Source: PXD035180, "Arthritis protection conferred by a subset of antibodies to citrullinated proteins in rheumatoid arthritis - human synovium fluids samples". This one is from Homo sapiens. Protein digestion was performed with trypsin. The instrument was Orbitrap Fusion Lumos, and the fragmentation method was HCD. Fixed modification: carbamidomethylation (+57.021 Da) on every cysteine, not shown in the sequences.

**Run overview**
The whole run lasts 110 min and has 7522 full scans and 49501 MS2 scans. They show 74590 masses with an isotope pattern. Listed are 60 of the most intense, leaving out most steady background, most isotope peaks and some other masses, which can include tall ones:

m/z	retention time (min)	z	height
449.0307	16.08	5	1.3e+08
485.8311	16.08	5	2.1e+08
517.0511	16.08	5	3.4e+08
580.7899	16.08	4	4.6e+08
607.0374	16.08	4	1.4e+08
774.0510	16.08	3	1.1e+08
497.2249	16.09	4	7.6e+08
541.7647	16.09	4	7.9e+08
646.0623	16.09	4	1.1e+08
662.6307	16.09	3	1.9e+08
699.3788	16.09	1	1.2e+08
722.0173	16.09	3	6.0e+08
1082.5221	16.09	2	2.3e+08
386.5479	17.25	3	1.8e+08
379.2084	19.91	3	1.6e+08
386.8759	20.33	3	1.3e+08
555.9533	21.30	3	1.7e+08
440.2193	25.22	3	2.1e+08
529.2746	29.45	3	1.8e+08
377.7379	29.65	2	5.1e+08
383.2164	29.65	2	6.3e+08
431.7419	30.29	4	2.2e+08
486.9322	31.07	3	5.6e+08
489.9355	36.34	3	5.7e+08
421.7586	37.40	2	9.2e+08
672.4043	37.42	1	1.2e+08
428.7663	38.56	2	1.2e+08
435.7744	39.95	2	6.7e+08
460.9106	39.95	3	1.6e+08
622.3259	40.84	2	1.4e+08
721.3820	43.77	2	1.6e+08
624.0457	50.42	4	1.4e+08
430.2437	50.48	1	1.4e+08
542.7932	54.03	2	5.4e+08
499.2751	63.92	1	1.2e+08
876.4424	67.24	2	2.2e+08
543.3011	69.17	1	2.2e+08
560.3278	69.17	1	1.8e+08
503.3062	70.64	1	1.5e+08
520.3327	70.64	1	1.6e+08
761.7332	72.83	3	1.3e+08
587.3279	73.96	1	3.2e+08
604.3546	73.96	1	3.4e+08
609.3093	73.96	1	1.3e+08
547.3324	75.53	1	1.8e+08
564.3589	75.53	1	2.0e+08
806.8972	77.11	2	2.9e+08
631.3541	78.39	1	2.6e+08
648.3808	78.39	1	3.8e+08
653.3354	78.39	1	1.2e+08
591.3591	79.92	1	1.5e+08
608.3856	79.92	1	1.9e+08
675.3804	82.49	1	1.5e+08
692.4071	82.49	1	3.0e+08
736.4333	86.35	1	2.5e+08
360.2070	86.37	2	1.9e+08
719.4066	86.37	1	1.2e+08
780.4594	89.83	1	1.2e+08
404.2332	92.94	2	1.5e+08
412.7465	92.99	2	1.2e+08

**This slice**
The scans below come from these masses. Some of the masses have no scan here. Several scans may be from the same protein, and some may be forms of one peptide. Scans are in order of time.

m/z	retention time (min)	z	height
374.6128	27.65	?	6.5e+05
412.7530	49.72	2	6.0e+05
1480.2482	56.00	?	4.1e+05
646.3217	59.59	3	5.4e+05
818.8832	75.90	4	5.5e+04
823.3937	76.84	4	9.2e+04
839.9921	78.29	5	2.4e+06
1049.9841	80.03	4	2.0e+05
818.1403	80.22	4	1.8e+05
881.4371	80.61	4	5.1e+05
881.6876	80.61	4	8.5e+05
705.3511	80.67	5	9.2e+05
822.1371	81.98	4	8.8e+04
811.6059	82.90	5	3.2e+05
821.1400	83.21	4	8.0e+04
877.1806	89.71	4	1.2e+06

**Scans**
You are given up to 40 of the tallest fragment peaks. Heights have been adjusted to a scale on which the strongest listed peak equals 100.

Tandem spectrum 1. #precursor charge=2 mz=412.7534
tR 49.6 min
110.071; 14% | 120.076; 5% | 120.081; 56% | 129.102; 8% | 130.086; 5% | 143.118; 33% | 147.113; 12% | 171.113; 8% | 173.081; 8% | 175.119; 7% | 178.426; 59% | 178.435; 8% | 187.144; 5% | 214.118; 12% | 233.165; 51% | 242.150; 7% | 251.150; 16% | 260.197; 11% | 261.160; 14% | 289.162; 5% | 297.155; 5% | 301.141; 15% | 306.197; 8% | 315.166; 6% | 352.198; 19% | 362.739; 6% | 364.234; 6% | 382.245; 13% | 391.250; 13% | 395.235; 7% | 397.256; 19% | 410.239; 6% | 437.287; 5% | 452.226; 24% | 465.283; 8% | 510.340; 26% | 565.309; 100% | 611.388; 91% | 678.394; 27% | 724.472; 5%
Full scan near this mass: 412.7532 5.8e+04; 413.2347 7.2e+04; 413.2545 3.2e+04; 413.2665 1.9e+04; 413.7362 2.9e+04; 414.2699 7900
Possible sequences:
- (+43.01)-GLTLHLK [85%]
From: Complement C1r subcomponent (C1R, P00736)
Peak labels:
110.071; 14% "H immonium" | 120.076; 5% "unknown" | 120.081; 56% "unknown" | 129.102; 8% "y1-H2O" | 130.086; 5% "y1-NH3" | 143.118; 33% "unknown" | 147.113; 12% "y1" | 171.113; 8% "unknown" | 173.081; 8% "unknown" | 175.119; 7% "unknown" | 178.426; 59% "unknown" | 178.435; 8% "unknown" | 187.144; 5% "unknown" | 214.118; 12% "b2" | 233.165; 51% "unknown" | 242.150; 7% "unknown" | 251.150; 16% "int. LH" | 260.197; 11% "y2" | 261.160; 14% "unknown" | 289.162; 5% "unknown" | 297.155; 5% "b3-H2O" | 301.141; 15% "unknown" | 306.197; 8% "y5(2+)" | 315.166; 6% "b3" | 352.198; 19% "int. TLH" | 362.739; 6% "y6(2+)" | 364.234; 6% "int. LHL" | 382.245; 13% "unknown" | 391.250; 13% "unknown" | 395.235; 7% "unknown" | 397.256; 19% "y3" | 410.239; 6% "b4-H2O" | 437.287; 5% "unknown" | 452.226; 24% "unknown" | 465.283; 8% "int. LTLH" | 510.340; 26% "y4" | 565.309; 100% "b5" | 611.388; 91% "y5" | 678.394; 27% "b6" | 724.472; 5% "y6"

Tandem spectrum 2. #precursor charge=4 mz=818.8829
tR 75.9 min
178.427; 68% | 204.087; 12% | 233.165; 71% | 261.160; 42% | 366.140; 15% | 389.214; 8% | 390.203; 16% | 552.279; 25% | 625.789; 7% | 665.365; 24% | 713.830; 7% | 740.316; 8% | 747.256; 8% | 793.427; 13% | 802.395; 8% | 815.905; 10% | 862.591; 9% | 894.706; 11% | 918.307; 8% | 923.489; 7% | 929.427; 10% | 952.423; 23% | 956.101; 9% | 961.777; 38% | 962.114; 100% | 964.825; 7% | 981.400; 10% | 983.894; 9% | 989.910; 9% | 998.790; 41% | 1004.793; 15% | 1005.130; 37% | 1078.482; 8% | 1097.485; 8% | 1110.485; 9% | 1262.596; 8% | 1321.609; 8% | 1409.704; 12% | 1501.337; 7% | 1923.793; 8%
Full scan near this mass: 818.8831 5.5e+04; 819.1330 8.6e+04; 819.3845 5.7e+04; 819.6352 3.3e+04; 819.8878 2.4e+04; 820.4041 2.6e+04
Possible sequences:
- FLEPFDID(-18.01)DHQQVHCPYDQLQIYANGK [15%]
- FLEPFDIDD(-18.01)HQQVHCPYDQLQIYANGK [15%]
- FLEPFD(-18.01)IDDHQQVHCPYDQLQIYANGK [5%]
The doubt is over which residue is modified.
From: Complement C1r subcomponent (C1R, P00736), if the peptide is right
Peak labels (top candidate):
178.427; 68% "unknown" | 204.087; 12% "unknown" | 233.165; 71% "a2" | 261.160; 42% "b2" | 366.140; 15% "unknown" | 389.214; 8% "y4" | 390.203; 16% "b3" | 552.279; 25% "y5" | 625.789; 7% "unknown" | 665.365; 24% "y6" | 713.830; 7% "unknown" | 740.316; 8% "unknown" | 747.256; 8% "unknown" | 793.427; 13% "y7" | 802.395; 8% "unknown" | 815.905; 10% "unknown" | 862.591; 9% "unknown" | 894.706; 11% "unknown" | 918.307; 8% "unknown" | 923.489; 7% "unknown" | 929.427; 10% "y23(3+)" | 952.423; 23% "unknown" | 956.101; 9% "unknown" | 961.777; 38% "y24(3+)" | 962.114; 100% "b23(3+)" | 964.825; 7% "unknown" | 981.400; 10% "unknown" | 983.894; 9% "unknown" | 989.910; 9% "unknown" | 998.790; 41% "unknown" | 1004.793; 15% "y25(3+)" | 1005.130; 37% "y25(3+)+i" | 1078.482; 8% "unknown" | 1097.485; 8% "unknown" | 1110.485; 9% "unknown" | 1262.596; 8% "y21(2+)" | 1321.609; 8% "unknown" | 1409.704; 12% "y12" | 1501.337; 7% "unknown" | 1923.793; 8% "unknown"

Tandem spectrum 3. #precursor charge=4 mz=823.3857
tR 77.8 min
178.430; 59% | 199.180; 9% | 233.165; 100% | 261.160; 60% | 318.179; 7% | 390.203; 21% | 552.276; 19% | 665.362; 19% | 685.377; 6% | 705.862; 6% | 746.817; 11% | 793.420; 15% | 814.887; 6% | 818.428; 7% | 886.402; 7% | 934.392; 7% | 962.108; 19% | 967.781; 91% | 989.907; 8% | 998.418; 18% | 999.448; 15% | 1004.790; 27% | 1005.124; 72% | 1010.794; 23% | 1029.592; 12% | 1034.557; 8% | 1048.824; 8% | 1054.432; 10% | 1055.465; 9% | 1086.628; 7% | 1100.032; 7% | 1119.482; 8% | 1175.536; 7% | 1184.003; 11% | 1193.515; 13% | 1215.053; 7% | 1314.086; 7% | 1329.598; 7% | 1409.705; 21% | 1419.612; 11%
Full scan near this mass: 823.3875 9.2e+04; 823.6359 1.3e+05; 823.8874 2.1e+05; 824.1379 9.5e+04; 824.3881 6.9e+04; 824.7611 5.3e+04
Possible sequences:
- FLEPFDIDDHQQVHCPYDQLQIYANGK [90%]
From: Complement C1r subcomponent (C1R, P00736)
Peak labels:
178.430; 59% "unknown" | 199.180; 9% "unknown" | 233.165; 100% "a2" | 261.160; 60% "b2" | 318.179; 7% "y3" | 390.203; 21% "b3" | 552.276; 19% "y5" | 665.362; 19% "y6" | 685.377; 6% "unknown" | 705.862; 6% "unknown" | 746.817; 11% "unknown" | 793.420; 15% "y7" | 814.887; 6% "unknown" | 818.428; 7% "unknown" | 886.402; 7% "y22(3+)" | 934.392; 7% "unknown" | 962.108; 19% "unknown" | 967.781; 91% "y24(3+)" | 989.907; 8% "unknown" | 998.418; 18% "unknown" | 999.448; 15% "unknown" | 1004.790; 27% "unknown" | 1005.124; 72% "unknown" | 1010.794; 23% "y25(3+)" | 1029.592; 12% "unknown" | 1034.557; 8% "y9" | 1048.824; 8% "unknown" | 1054.432; 10% "unknown" | 1055.465; 9% "unknown" | 1086.628; 7% "unknown" | 1100.032; 7% "y18(2+)" | 1119.482; 8% "unknown" | 1175.536; 7% "unknown" | 1184.003; 11% "b19-H2O(2+)" | 1193.515; 13% "unknown" | 1215.053; 7% "y20(2+)" | 1314.086; 7% "unknown" | 1329.598; 7% "unknown" | 1409.705; 21% "y12" | 1419.612; 11% "unknown"

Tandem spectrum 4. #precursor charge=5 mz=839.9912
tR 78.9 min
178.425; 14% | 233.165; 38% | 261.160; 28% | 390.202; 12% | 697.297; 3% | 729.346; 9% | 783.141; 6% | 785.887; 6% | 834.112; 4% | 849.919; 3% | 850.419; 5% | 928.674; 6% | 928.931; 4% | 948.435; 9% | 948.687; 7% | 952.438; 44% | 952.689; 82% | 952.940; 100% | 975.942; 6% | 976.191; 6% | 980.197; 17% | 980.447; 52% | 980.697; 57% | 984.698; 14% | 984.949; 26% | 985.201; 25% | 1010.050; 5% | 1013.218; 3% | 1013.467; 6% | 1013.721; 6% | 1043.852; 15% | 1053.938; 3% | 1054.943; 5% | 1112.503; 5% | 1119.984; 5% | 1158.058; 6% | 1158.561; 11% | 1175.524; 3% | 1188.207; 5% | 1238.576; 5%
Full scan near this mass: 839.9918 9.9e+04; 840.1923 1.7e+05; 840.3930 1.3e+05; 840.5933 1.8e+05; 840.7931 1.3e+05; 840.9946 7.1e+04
Relative to scan 3, the neutral mass is about 905.41 Da heavier. Shared peaks include that scan's b2 and b3. Shifted by that mass, divided by the ion's charge: that scan's y22(3+) to 1188.207 (y30(3+) here).
Possible sequences:
- FLEPFDIDDHQQVHCPYDQLQIYANGKNIGEFCGK [60%]
From: Complement C1r subcomponent (C1R, P00736), if the peptide is right
Peak labels:
178.425; 14% "unknown" | 233.165; 38% "a2" | 261.160; 28% "b2" | 390.202; 12% "b3" | 697.297; 3% "y6" | 729.346; 9% "y13(2+)" | 783.141; 6% "unknown" | 785.887; 6% "y14(2+)" | 834.112; 4% "unknown" | 849.919; 3% "y15(2+)" | 850.419; 5% "y15(2+)+i" | 928.674; 6% "unknown" | 928.931; 4% "unknown" | 948.435; 9% "unknown" | 948.687; 7% "unknown" | 952.438; 44% "unknown" | 952.689; 82% "unknown" | 952.940; 100% "unknown" | 975.942; 6% "unknown" | 976.191; 6% "unknown" | 980.197; 17% "unknown" | 980.447; 52% "unknown" | 980.697; 57% "unknown" | 984.698; 14% "unknown" | 984.949; 26% "unknown" | 985.201; 25% "unknown" | 1010.050; 5% "unknown" | 1013.218; 3% "unknown" | 1013.467; 6% "unknown" | 1013.721; 6% "unknown" | 1043.852; 15% "unknown" | 1053.938; 3% "unknown" | 1054.943; 5% "unknown" | 1112.503; 5% "unknown" | 1119.984; 5% "b18-H2O(2+)" | 1158.058; 6% "y20(2+)" | 1158.561; 11% "y20(2+)+i" | 1175.524; 3% "unknown" | 1188.207; 5% "y30(3+)" | 1238.576; 5% "unknown"

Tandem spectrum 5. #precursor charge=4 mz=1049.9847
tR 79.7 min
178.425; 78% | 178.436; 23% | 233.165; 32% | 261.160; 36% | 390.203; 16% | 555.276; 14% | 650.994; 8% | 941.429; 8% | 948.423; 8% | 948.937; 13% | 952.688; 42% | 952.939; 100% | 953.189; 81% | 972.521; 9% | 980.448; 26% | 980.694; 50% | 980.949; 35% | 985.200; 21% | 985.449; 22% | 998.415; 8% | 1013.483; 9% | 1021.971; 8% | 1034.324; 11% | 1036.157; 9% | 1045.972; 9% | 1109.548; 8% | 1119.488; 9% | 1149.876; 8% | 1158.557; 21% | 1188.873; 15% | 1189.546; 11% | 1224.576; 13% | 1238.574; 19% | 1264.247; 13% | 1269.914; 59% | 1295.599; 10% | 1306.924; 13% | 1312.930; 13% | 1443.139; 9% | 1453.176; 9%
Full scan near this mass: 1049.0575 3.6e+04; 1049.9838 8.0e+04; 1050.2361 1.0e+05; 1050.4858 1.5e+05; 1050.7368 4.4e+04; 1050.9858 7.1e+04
Compared with scan 3, this peptide measures about 906.40 Da heavier. Recurring here: that scan's b2 and b3. Shifted by that mass, divided by the ion's charge: scan 3's y3 to 1224.576 (y11 here), y24(3+) to 1269.914 (y32(3+) here), y25(3+) to 1312.930 (y33(3+) here).
Possible sequences:
- FLEPFDIDDHQQVHCPYDQLQIYAN(+0.98)GKNIGEFCGK [60%]
From: Complement C1r subcomponent (C1R, P00736), if the peptide is right
Peak labels:
178.425; 78% "unknown" | 178.436; 23% "unknown" | 233.165; 32% "a2" | 261.160; 36% "b2" | 390.203; 16% "b3" | 555.276; 14% "y10(2+)" | 650.994; 8% "unknown" | 941.429; 8% "b15(2+)" | 948.423; 8% "unknown" | 948.937; 13% "unknown" | 952.688; 42% "y32(4+)" | 952.939; 100% "y32(4+)+i" | 953.189; 81% "y32(4+)+2i" | 972.521; 9% "unknown" | 980.448; 26% "unknown" | 980.694; 50% "unknown" | 980.949; 35% "b16-H2O(2+)" | 985.200; 21% "unknown" | 985.449; 22% "unknown" | 998.415; 8% "unknown" | 1013.483; 9% "unknown" | 1021.971; 8% "unknown" | 1034.324; 11% "unknown" | 1036.157; 9% "unknown" | 1045.972; 9% "unknown" | 1109.548; 8% "y10" | 1119.488; 9% "unknown" | 1149.876; 8% "unknown" | 1158.557; 21% "y20(2+)" | 1188.873; 15% "unknown" | 1189.546; 11% "unknown" | 1224.576; 13% "y11" | 1238.574; 19% "y21(2+)" | 1264.247; 13% "unknown" | 1269.914; 59% "y32(3+)" | 1295.599; 10% "y12" | 1306.924; 13% "unknown" | 1312.930; 13% "y33(3+)" | 1443.139; 9% "b23-NH3(2+)" | 1453.176; 9% "unknown"

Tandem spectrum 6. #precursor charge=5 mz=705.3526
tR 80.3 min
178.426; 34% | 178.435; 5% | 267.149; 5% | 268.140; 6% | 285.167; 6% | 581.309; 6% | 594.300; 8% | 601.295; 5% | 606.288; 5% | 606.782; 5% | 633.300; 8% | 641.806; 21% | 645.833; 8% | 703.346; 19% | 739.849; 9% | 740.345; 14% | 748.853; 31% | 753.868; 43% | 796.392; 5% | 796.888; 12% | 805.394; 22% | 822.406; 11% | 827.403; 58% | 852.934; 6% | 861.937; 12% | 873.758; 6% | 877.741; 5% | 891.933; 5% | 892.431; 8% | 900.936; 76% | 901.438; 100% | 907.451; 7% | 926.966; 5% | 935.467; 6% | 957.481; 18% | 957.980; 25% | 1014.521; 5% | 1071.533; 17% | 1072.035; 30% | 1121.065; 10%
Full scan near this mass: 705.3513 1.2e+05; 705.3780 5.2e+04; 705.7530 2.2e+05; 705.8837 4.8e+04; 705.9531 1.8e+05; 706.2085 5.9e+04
Possible sequences:
- QRPPDLDTSSNAVDLLFFTDESGDSRGWKLR [90%]
From: Complement C1r subcomponent (C1R, P00736)
Peak labels:
178.426; 34% "unknown" | 178.435; 5% "unknown" | 267.149; 5% "unknown" | 268.140; 6% "b2-NH3" | 285.167; 6% "b2" | 581.309; 6% "y10(2+)" | 594.300; 8% "b5" | 601.295; 5% "unknown" | 606.288; 5% "b11(2+)" | 606.782; 5% "unknown" | 633.300; 8% "unknown" | 641.806; 21% "b12(2+)" | 645.833; 8% "y11(2+)" | 703.346; 19% "y12(2+)" | 739.849; 9% "b14-H2O(2+)" | 740.345; 14% "b14-NH3(2+)" | 748.853; 31% "b14(2+)" | 753.868; 43% "y13(2+)" | 796.392; 5% "b15-H2O(2+)" | 796.888; 12% "b15-NH3(2+)" | 805.394; 22% "b15(2+)" | 822.406; 11% "b7" | 827.403; 58% "y14(2+)" | 852.934; 6% "b16-H2O(2+)" | 861.937; 12% "b16(2+)" | 873.758; 6% "unknown" | 877.741; 5% "unknown" | 891.933; 5% "y15-H2O(2+)" | 892.431; 8% "y15-NH3(2+)" | 900.936; 76% "y15(2+)" | 901.438; 100% "y15(2+)+i" | 907.451; 7% "unknown" | 926.966; 5% "b17-NH3(2+)" | 935.467; 6% "b17(2+)" | 957.481; 18% "y16(2+)" | 957.980; 25% "y16(2+)+i" | 1014.521; 5% "unknown" | 1071.533; 17% "y18(2+)" | 1072.035; 30% "y18(2+)+i" | 1121.065; 10% "y19(2+)"

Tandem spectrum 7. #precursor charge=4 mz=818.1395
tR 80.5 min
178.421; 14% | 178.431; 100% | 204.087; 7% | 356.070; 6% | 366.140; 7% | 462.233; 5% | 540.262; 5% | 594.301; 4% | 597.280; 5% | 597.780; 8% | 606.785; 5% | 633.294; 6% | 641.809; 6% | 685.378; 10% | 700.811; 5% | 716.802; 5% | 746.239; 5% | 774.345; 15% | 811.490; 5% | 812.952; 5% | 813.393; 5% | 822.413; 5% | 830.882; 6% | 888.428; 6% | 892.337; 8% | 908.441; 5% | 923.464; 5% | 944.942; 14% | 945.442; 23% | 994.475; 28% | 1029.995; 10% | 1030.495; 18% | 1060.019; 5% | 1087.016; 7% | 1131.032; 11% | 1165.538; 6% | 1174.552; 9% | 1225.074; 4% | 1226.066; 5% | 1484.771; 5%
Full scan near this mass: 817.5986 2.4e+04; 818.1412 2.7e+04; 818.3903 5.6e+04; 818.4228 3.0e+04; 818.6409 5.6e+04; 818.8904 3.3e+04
Possible sequences:
- QRPPDLDTSSNAVDLLFFTDESGDSRGW(+15.99)K [35%]
From: Complement C1r subcomponent (C1R, P00736), if the peptide is right
Peak labels:
178.421; 14% "unknown" | 178.431; 100% "unknown" | 204.087; 7% "unknown" | 356.070; 6% "unknown" | 366.140; 7% "unknown" | 462.233; 5% "b8(2+)" | 540.262; 5% "b10-H2O(2+)" | 594.301; 4% "b5" | 597.280; 5% "b11-H2O(2+)" | 597.780; 8% "b11-NH3(2+)" | 606.785; 5% "unknown" | 633.294; 6% "b12-NH3(2+)" | 641.809; 6% "b12(2+)" | 685.378; 10% "unknown" | 700.811; 5% "y12(2+)" | 716.802; 5% "unknown" | 746.239; 5% "unknown" | 774.345; 15% "y13(2+)" | 811.490; 5% "unknown" | 812.952; 5% "unknown" | 813.393; 5% "unknown" | 822.413; 5% "b7" | 830.882; 6% "y14(2+)" | 888.428; 6% "unknown" | 892.337; 8% "unknown" | 908.441; 5% "unknown" | 923.464; 5% "b8" | 944.942; 14% "y16(2+)" | 945.442; 23% "y16(2+)+i" | 994.475; 28% "y17(2+)" | 1029.995; 10% "y18(2+)" | 1030.495; 18% "y18(2+)+i" | 1060.019; 5% "unknown" | 1087.016; 7% "y19(2+)" | 1131.032; 11% "unknown" | 1165.538; 6% "y21-NH3(2+)" | 1174.552; 9% "unknown" | 1225.074; 4% "b22(2+)" | 1226.066; 5% "unknown" | 1484.771; 5% "unknown"

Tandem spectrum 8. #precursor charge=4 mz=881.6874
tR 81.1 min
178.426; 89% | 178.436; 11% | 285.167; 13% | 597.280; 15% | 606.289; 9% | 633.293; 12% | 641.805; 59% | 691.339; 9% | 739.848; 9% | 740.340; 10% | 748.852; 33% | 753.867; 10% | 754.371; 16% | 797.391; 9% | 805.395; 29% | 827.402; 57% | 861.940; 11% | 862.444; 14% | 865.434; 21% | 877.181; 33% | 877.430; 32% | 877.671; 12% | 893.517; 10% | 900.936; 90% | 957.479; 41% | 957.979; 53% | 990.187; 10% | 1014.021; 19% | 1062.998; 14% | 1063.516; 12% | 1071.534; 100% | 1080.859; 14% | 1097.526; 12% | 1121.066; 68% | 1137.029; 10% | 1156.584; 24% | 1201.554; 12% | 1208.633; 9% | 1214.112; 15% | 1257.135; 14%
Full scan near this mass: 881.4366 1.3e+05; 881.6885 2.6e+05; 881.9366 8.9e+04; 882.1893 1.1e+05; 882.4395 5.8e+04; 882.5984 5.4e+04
Possible sequences:
- QRPPDLDTSSNAVDLLFFTDESGDSRGWKLR isolated at M+1 [90%]
From: Complement C1r subcomponent (C1R, P00736)
Peak labels:
178.426; 89% "unknown" | 178.436; 11% "unknown" | 285.167; 13% "b2" | 597.280; 15% "b11-H2O(2+)" | 606.289; 9% "b11(2+)" | 633.293; 12% "b12-NH3(2+)" | 641.805; 59% "b12(2+)" | 691.339; 9% "b13(2+)" | 739.848; 9% "b14-H2O(2+)" | 740.340; 10% "b14-NH3(2+)" | 748.852; 33% "b14(2+)" | 753.867; 10% "y13(2+)" | 754.371; 16% "y13(2+)+i" | 797.391; 9% "unknown" | 805.395; 29% "b15(2+)" | 827.402; 57% "y14(2+)" | 861.940; 11% "b16(2+)" | 862.444; 14% "b16(2+)+i" | 865.434; 21% "unknown" | 877.181; 33% "p-NH3(4+)" | 877.430; 32% "p-NH3(4+)+i" | 877.671; 12% "unknown" | 893.517; 10% "unknown" | 900.936; 90% "y15(2+)" | 957.479; 41% "y16(2+)" | 957.979; 53% "y16(2+)+i" | 990.187; 10% "unknown" | 1014.021; 19% "y17(2+)" | 1062.998; 14% "unknown" | 1063.516; 12% "unknown" | 1071.534; 100% "y18(2+)" | 1080.859; 14% "unknown" | 1097.526; 12% "b10" | 1121.066; 68% "y19(2+)" | 1137.029; 10% "unknown" | 1156.584; 24% "y20(2+)" | 1201.554; 12% "unknown" | 1208.633; 9% "unknown" | 1214.112; 15% "unknown" | 1257.135; 14% "y22(2+)"

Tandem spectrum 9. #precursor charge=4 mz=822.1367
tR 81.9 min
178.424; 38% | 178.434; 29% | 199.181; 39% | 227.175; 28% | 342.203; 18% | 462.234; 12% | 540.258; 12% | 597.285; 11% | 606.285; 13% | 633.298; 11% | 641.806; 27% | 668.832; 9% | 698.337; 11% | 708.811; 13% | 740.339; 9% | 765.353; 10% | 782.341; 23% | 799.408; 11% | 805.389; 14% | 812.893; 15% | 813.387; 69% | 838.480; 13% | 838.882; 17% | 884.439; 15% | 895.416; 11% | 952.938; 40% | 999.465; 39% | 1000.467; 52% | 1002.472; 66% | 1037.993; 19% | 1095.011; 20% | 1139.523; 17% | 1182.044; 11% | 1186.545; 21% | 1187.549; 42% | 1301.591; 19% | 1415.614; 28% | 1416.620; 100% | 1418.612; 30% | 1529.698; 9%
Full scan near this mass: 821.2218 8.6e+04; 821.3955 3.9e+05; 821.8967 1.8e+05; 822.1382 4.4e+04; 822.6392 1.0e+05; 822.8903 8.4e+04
Possible sequences:
- QRPPDLDTSSNAVDLLFFTDESGDSRGW(+31.99)K [30%]
From: Complement C1r subcomponent (C1R, P00736), if the peptide is right
Peak labels:
178.424; 38% "unknown" | 178.434; 29% "unknown" | 199.181; 39% "int. LL-CO" | 227.175; 28% "int. LL" | 342.203; 18% "int. DLL" | 462.234; 12% "b8(2+)" | 540.258; 12% "b10-H2O(2+)" | 597.285; 11% "y15(3+)" | 606.285; 13% "b11(2+)" | 633.298; 11% "b12-NH3(2+)" | 641.806; 27% "b12(2+)" | 668.832; 9% "unknown" | 698.337; 11% "unknown" | 708.811; 13% "y12(2+)" | 740.339; 9% "b14-NH3(2+)" | 765.353; 10% "unknown" | 782.341; 23% "y13(2+)" | 799.408; 11% "unknown" | 805.389; 14% "b15(2+)" | 812.893; 15% "unknown" | 813.387; 69% "unknown" | 838.480; 13% "unknown" | 838.882; 17% "y14(2+)" | 884.439; 15% "unknown" | 895.416; 11% "y15(2+)" | 952.938; 40% "y16(2+)" | 999.465; 39% "unknown" | 1000.467; 52% "unknown" | 1002.472; 66% "y17(2+)" | 1037.993; 19% "y18(2+)" | 1095.011; 20% "y19(2+)" | 1139.523; 17% "unknown" | 1182.044; 11% "y21(2+)" | 1186.545; 21% "unknown" | 1187.549; 42% "unknown" | 1301.591; 19% "unknown" | 1415.614; 28% "unknown" | 1416.620; 100% "unknown" | 1418.612; 30% "unknown" | 1529.698; 9% "unknown"

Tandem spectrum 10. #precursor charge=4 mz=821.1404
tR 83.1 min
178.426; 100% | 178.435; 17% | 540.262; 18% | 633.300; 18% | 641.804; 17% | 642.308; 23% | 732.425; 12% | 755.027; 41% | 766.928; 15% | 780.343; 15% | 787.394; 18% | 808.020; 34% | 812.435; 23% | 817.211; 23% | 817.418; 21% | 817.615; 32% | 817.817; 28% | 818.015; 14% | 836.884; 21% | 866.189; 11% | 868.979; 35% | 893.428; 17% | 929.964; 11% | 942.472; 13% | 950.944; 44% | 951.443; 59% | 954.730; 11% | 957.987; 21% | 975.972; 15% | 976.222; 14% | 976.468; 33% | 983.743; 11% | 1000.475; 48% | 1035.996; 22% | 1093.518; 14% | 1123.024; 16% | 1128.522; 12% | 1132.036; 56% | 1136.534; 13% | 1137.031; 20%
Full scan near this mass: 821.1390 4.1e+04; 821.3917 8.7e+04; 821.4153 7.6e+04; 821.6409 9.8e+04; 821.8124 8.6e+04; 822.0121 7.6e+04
Possible sequences:
- QRPPDLDTSSNAVDLLFFTDES(+27.99)GDSRGWK [15%]
- QRPPDLDTSSNAVDLLFFTDESGDS(+27.99)RGWK [15%]
- QRPPDLDTSSNAVDLLFFT(+27.99)DESGDSRGWK [5%]
The doubt is over which residue is modified.
From: Complement C1r subcomponent (C1R, P00736), if the peptide is right
Peak labels (top candidate):
178.426; 100% "unknown" | 178.435; 17% "unknown" | 540.262; 18% "b10-H2O(2+)" | 633.300; 18% "unknown" | 641.804; 17% "b12(2+)" | 642.308; 23% "b12(2+)+i" | 732.425; 12% "unknown" | 755.027; 41% "unknown" | 766.928; 15% "unknown" | 780.343; 15% "y13(2+)" | 787.394; 18% "y7-H2O" | 808.020; 34% "unknown" | 812.435; 23% "unknown" | 817.211; 23% "unknown" | 817.418; 21% "unknown" | 817.615; 32% "unknown" | 817.817; 28% "unknown" | 818.015; 14% "unknown" | 836.884; 21% "y14(2+)" | 866.189; 11% "unknown" | 868.979; 35% "unknown" | 893.428; 17% "y15(2+)" | 929.964; 11% "unknown" | 942.472; 13% "unknown" | 950.944; 44% "y16(2+)" | 951.443; 59% "y16(2+)+i" | 954.730; 11% "unknown" | 957.987; 21% "unknown" | 975.972; 15% "unknown" | 976.222; 14% "unknown" | 976.468; 33% "unknown" | 983.743; 11% "unknown" | 1000.475; 48% "y17(2+)" | 1035.996; 22% "y18(2+)" | 1093.518; 14% "unknown" | 1123.024; 16% "unknown" | 1128.522; 12% "unknown" | 1132.036; 56% "unknown" | 1136.534; 13% "y20(2+)" | 1137.031; 20% "y20(2+)+i"

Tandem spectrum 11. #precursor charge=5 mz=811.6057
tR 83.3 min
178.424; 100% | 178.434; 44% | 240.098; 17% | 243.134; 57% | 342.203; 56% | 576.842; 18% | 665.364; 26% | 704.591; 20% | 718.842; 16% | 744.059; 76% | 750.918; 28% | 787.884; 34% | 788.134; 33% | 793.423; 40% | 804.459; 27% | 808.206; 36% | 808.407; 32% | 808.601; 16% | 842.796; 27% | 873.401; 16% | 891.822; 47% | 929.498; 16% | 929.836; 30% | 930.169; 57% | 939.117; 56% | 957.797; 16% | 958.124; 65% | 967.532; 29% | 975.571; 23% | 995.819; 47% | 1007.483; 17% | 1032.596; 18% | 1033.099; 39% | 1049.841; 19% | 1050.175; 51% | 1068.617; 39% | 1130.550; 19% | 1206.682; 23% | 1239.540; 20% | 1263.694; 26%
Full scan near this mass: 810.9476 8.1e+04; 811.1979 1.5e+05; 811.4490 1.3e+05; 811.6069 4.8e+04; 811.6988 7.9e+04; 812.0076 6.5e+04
Possible sequences:
- GLTLHLKFLEPFDIDDHQQVHCPYDQLQIYANGK isolated at M+1 [60%]
From: Complement C1r subcomponent (C1R, P00736), if the peptide is right
Peak labels:
178.424; 100% "unknown" | 178.434; 44% "unknown" | 240.098; 17% "unknown" | 243.134; 57% "unknown" | 342.203; 56% "unknown" | 576.842; 18% "b10(2+)" | 665.364; 26% "y6" | 704.591; 20% "unknown" | 718.842; 16% "unknown" | 744.059; 76% "unknown" | 750.918; 28% "unknown" | 787.884; 34% "unknown" | 788.134; 33% "unknown" | 793.423; 40% "y7" | 804.459; 27% "b14-NH3(2+)" | 808.206; 36% "unknown" | 808.407; 32% "unknown" | 808.601; 16% "unknown" | 842.796; 27% "unknown" | 873.401; 16% "unknown" | 891.822; 47% "unknown" | 929.498; 16% "unknown" | 929.836; 30% "unknown" | 930.169; 57% "unknown" | 939.117; 56% "unknown" | 957.797; 16% "unknown" | 958.124; 65% "unknown" | 967.532; 29% "unknown" | 975.571; 23% "unknown" | 995.819; 47% "unknown" | 1007.483; 17% "unknown" | 1032.596; 18% "unknown" | 1033.099; 39% "unknown" | 1049.841; 19% "b26(3+)" | 1050.175; 51% "b26(3+)+i" | 1068.617; 39% "unknown" | 1130.550; 19% "unknown" | 1206.682; 23% "unknown" | 1239.540; 20% "unknown" | 1263.694; 26% "unknown"

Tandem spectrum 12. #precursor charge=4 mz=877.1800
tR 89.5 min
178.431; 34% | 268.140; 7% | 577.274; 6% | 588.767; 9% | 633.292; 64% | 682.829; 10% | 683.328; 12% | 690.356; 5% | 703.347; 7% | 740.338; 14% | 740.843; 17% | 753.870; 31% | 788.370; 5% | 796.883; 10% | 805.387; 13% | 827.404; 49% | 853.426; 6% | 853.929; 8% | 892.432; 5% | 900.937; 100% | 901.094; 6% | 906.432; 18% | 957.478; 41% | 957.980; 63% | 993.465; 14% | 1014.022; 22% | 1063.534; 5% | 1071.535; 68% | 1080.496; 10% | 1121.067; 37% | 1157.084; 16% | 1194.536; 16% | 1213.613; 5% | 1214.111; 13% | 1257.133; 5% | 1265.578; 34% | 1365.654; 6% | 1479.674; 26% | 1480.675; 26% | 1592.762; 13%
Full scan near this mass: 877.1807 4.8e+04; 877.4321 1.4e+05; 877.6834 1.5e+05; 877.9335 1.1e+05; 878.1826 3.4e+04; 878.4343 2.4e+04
Against scan 6, this peptide measures about 17.04 Da lighter. Recurring here: that scan's y12(2+), y13(2+), y14(2+), y15(2+), y16(2+), y18(2+) and y19(2+). Shifted by that mass, divided by the ion's charge: that scan's b5 to 577.274, b7 to 805.387, b12(2+) to 633.292, b14(2+) to 740.338, b15(2+) to 796.883.
Possible sequences:
- (-17.03)-QRPPDLDTSSNAVDLLFFTDESGDSRGWKLR [99%]
From: Complement C1r subcomponent (C1R, P00736)
Peak labels:
178.431; 34% "unknown" | 268.140; 7% "b2" | 577.274; 6% "b5" | 588.767; 9% "b11-H2O(2+)" | 633.292; 64% "b12(2+)" | 682.829; 10% "b13(2+)" | 683.328; 12% "b13(2+)+i" | 690.356; 5% "b6" | 703.347; 7% "y12(2+)" | 740.338; 14% "b14(2+)" | 740.843; 17% "b14(2+)+i" | 753.870; 31% "y13(2+)" | 788.370; 5% "unknown" | 796.883; 10% "b15(2+)" | 805.387; 13% "b7" | 827.404; 49% "y14(2+)" | 853.426; 6% "b16(2+)" | 853.929; 8% "b16(2+)+i" | 892.432; 5% "y15-NH3(2+)" | 900.937; 100% "y15(2+)" | 901.094; 6% "unknown" | 906.432; 18% "b8" | 957.478; 41% "y16(2+)" | 957.980; 63% "y16(2+)+i" | 993.465; 14% "b9" | 1014.022; 22% "y17(2+)" | 1063.534; 5% "unknown" | 1071.535; 68% "y18(2+)" | 1080.496; 10% "b10" | 1121.067; 37% "y19(2+)" | 1157.084; 16% "unknown" | 1194.536; 16% "b11" | 1213.613; 5% "y21(2+)" | 1214.111; 13% "y21(2+)+i" | 1257.133; 5% "y22(2+)" | 1265.578; 34% "b12" | 1365.654; 6% "unknown" | 1479.674; 26% "b14" | 1480.675; 26% "b14+i" | 1592.762; 13% "b15"

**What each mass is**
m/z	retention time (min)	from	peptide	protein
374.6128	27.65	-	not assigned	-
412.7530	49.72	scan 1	(+43.01)-GLTLHLK	C1R
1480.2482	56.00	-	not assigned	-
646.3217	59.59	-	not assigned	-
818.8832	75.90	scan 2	FLEPFDID(-18.01)DHQQVHCPYDQLQIYANGK (only a guess)	C1R, if the peptide is right
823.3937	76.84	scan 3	FLEPFDIDDHQQVHCPYDQLQIYANGK	C1R
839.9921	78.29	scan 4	FLEPFDIDDHQQVHCPYDQLQIYANGKNIGEFCGK (uncertain)	C1R, if the peptide is right
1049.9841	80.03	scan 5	FLEPFDIDDHQQVHCPYDQLQIYAN(+0.98)GKNIGEFCGK (uncertain)	C1R, if the peptide is right
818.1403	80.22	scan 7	QRPPDLDTSSNAVDLLFFTDESGDSRGW(+15.99)K (only a guess)	C1R, if the peptide is right
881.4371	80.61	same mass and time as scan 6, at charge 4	QRPPDLDTSSNAVDLLFFTDESGDSRGWKLR	C1R
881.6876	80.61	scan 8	QRPPDLDTSSNAVDLLFFTDESGDSRGWKLR isolated at M+1	C1R
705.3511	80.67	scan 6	QRPPDLDTSSNAVDLLFFTDESGDSRGWKLR	C1R
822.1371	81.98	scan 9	QRPPDLDTSSNAVDLLFFTDESGDSRGW(+31.99)K (only a guess)	C1R, if the peptide is right
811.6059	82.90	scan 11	GLTLHLKFLEPFDIDDHQQVHCPYDQLQIYANGK isolated at M+1 (uncertain)	C1R, if the peptide is right
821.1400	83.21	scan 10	QRPPDLDTSSNAVDLLFFTDES(+27.99)GDSRGWK (only a guess)	C1R, if the peptide is right
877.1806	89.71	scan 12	(-17.03)-QRPPDLDTSSNAVDLLFFTDESGDSRGWKLR	C1R

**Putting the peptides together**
- Scans 1, 3, 6, 8 and 12: 3 peptides of Complement C1r subcomponent (C1R, P00736). These scans cover residues 229-262 and 271-301 of its 705 residues. Scans 2, 4, 5, 7, 9, 10 and 11 may belong here too.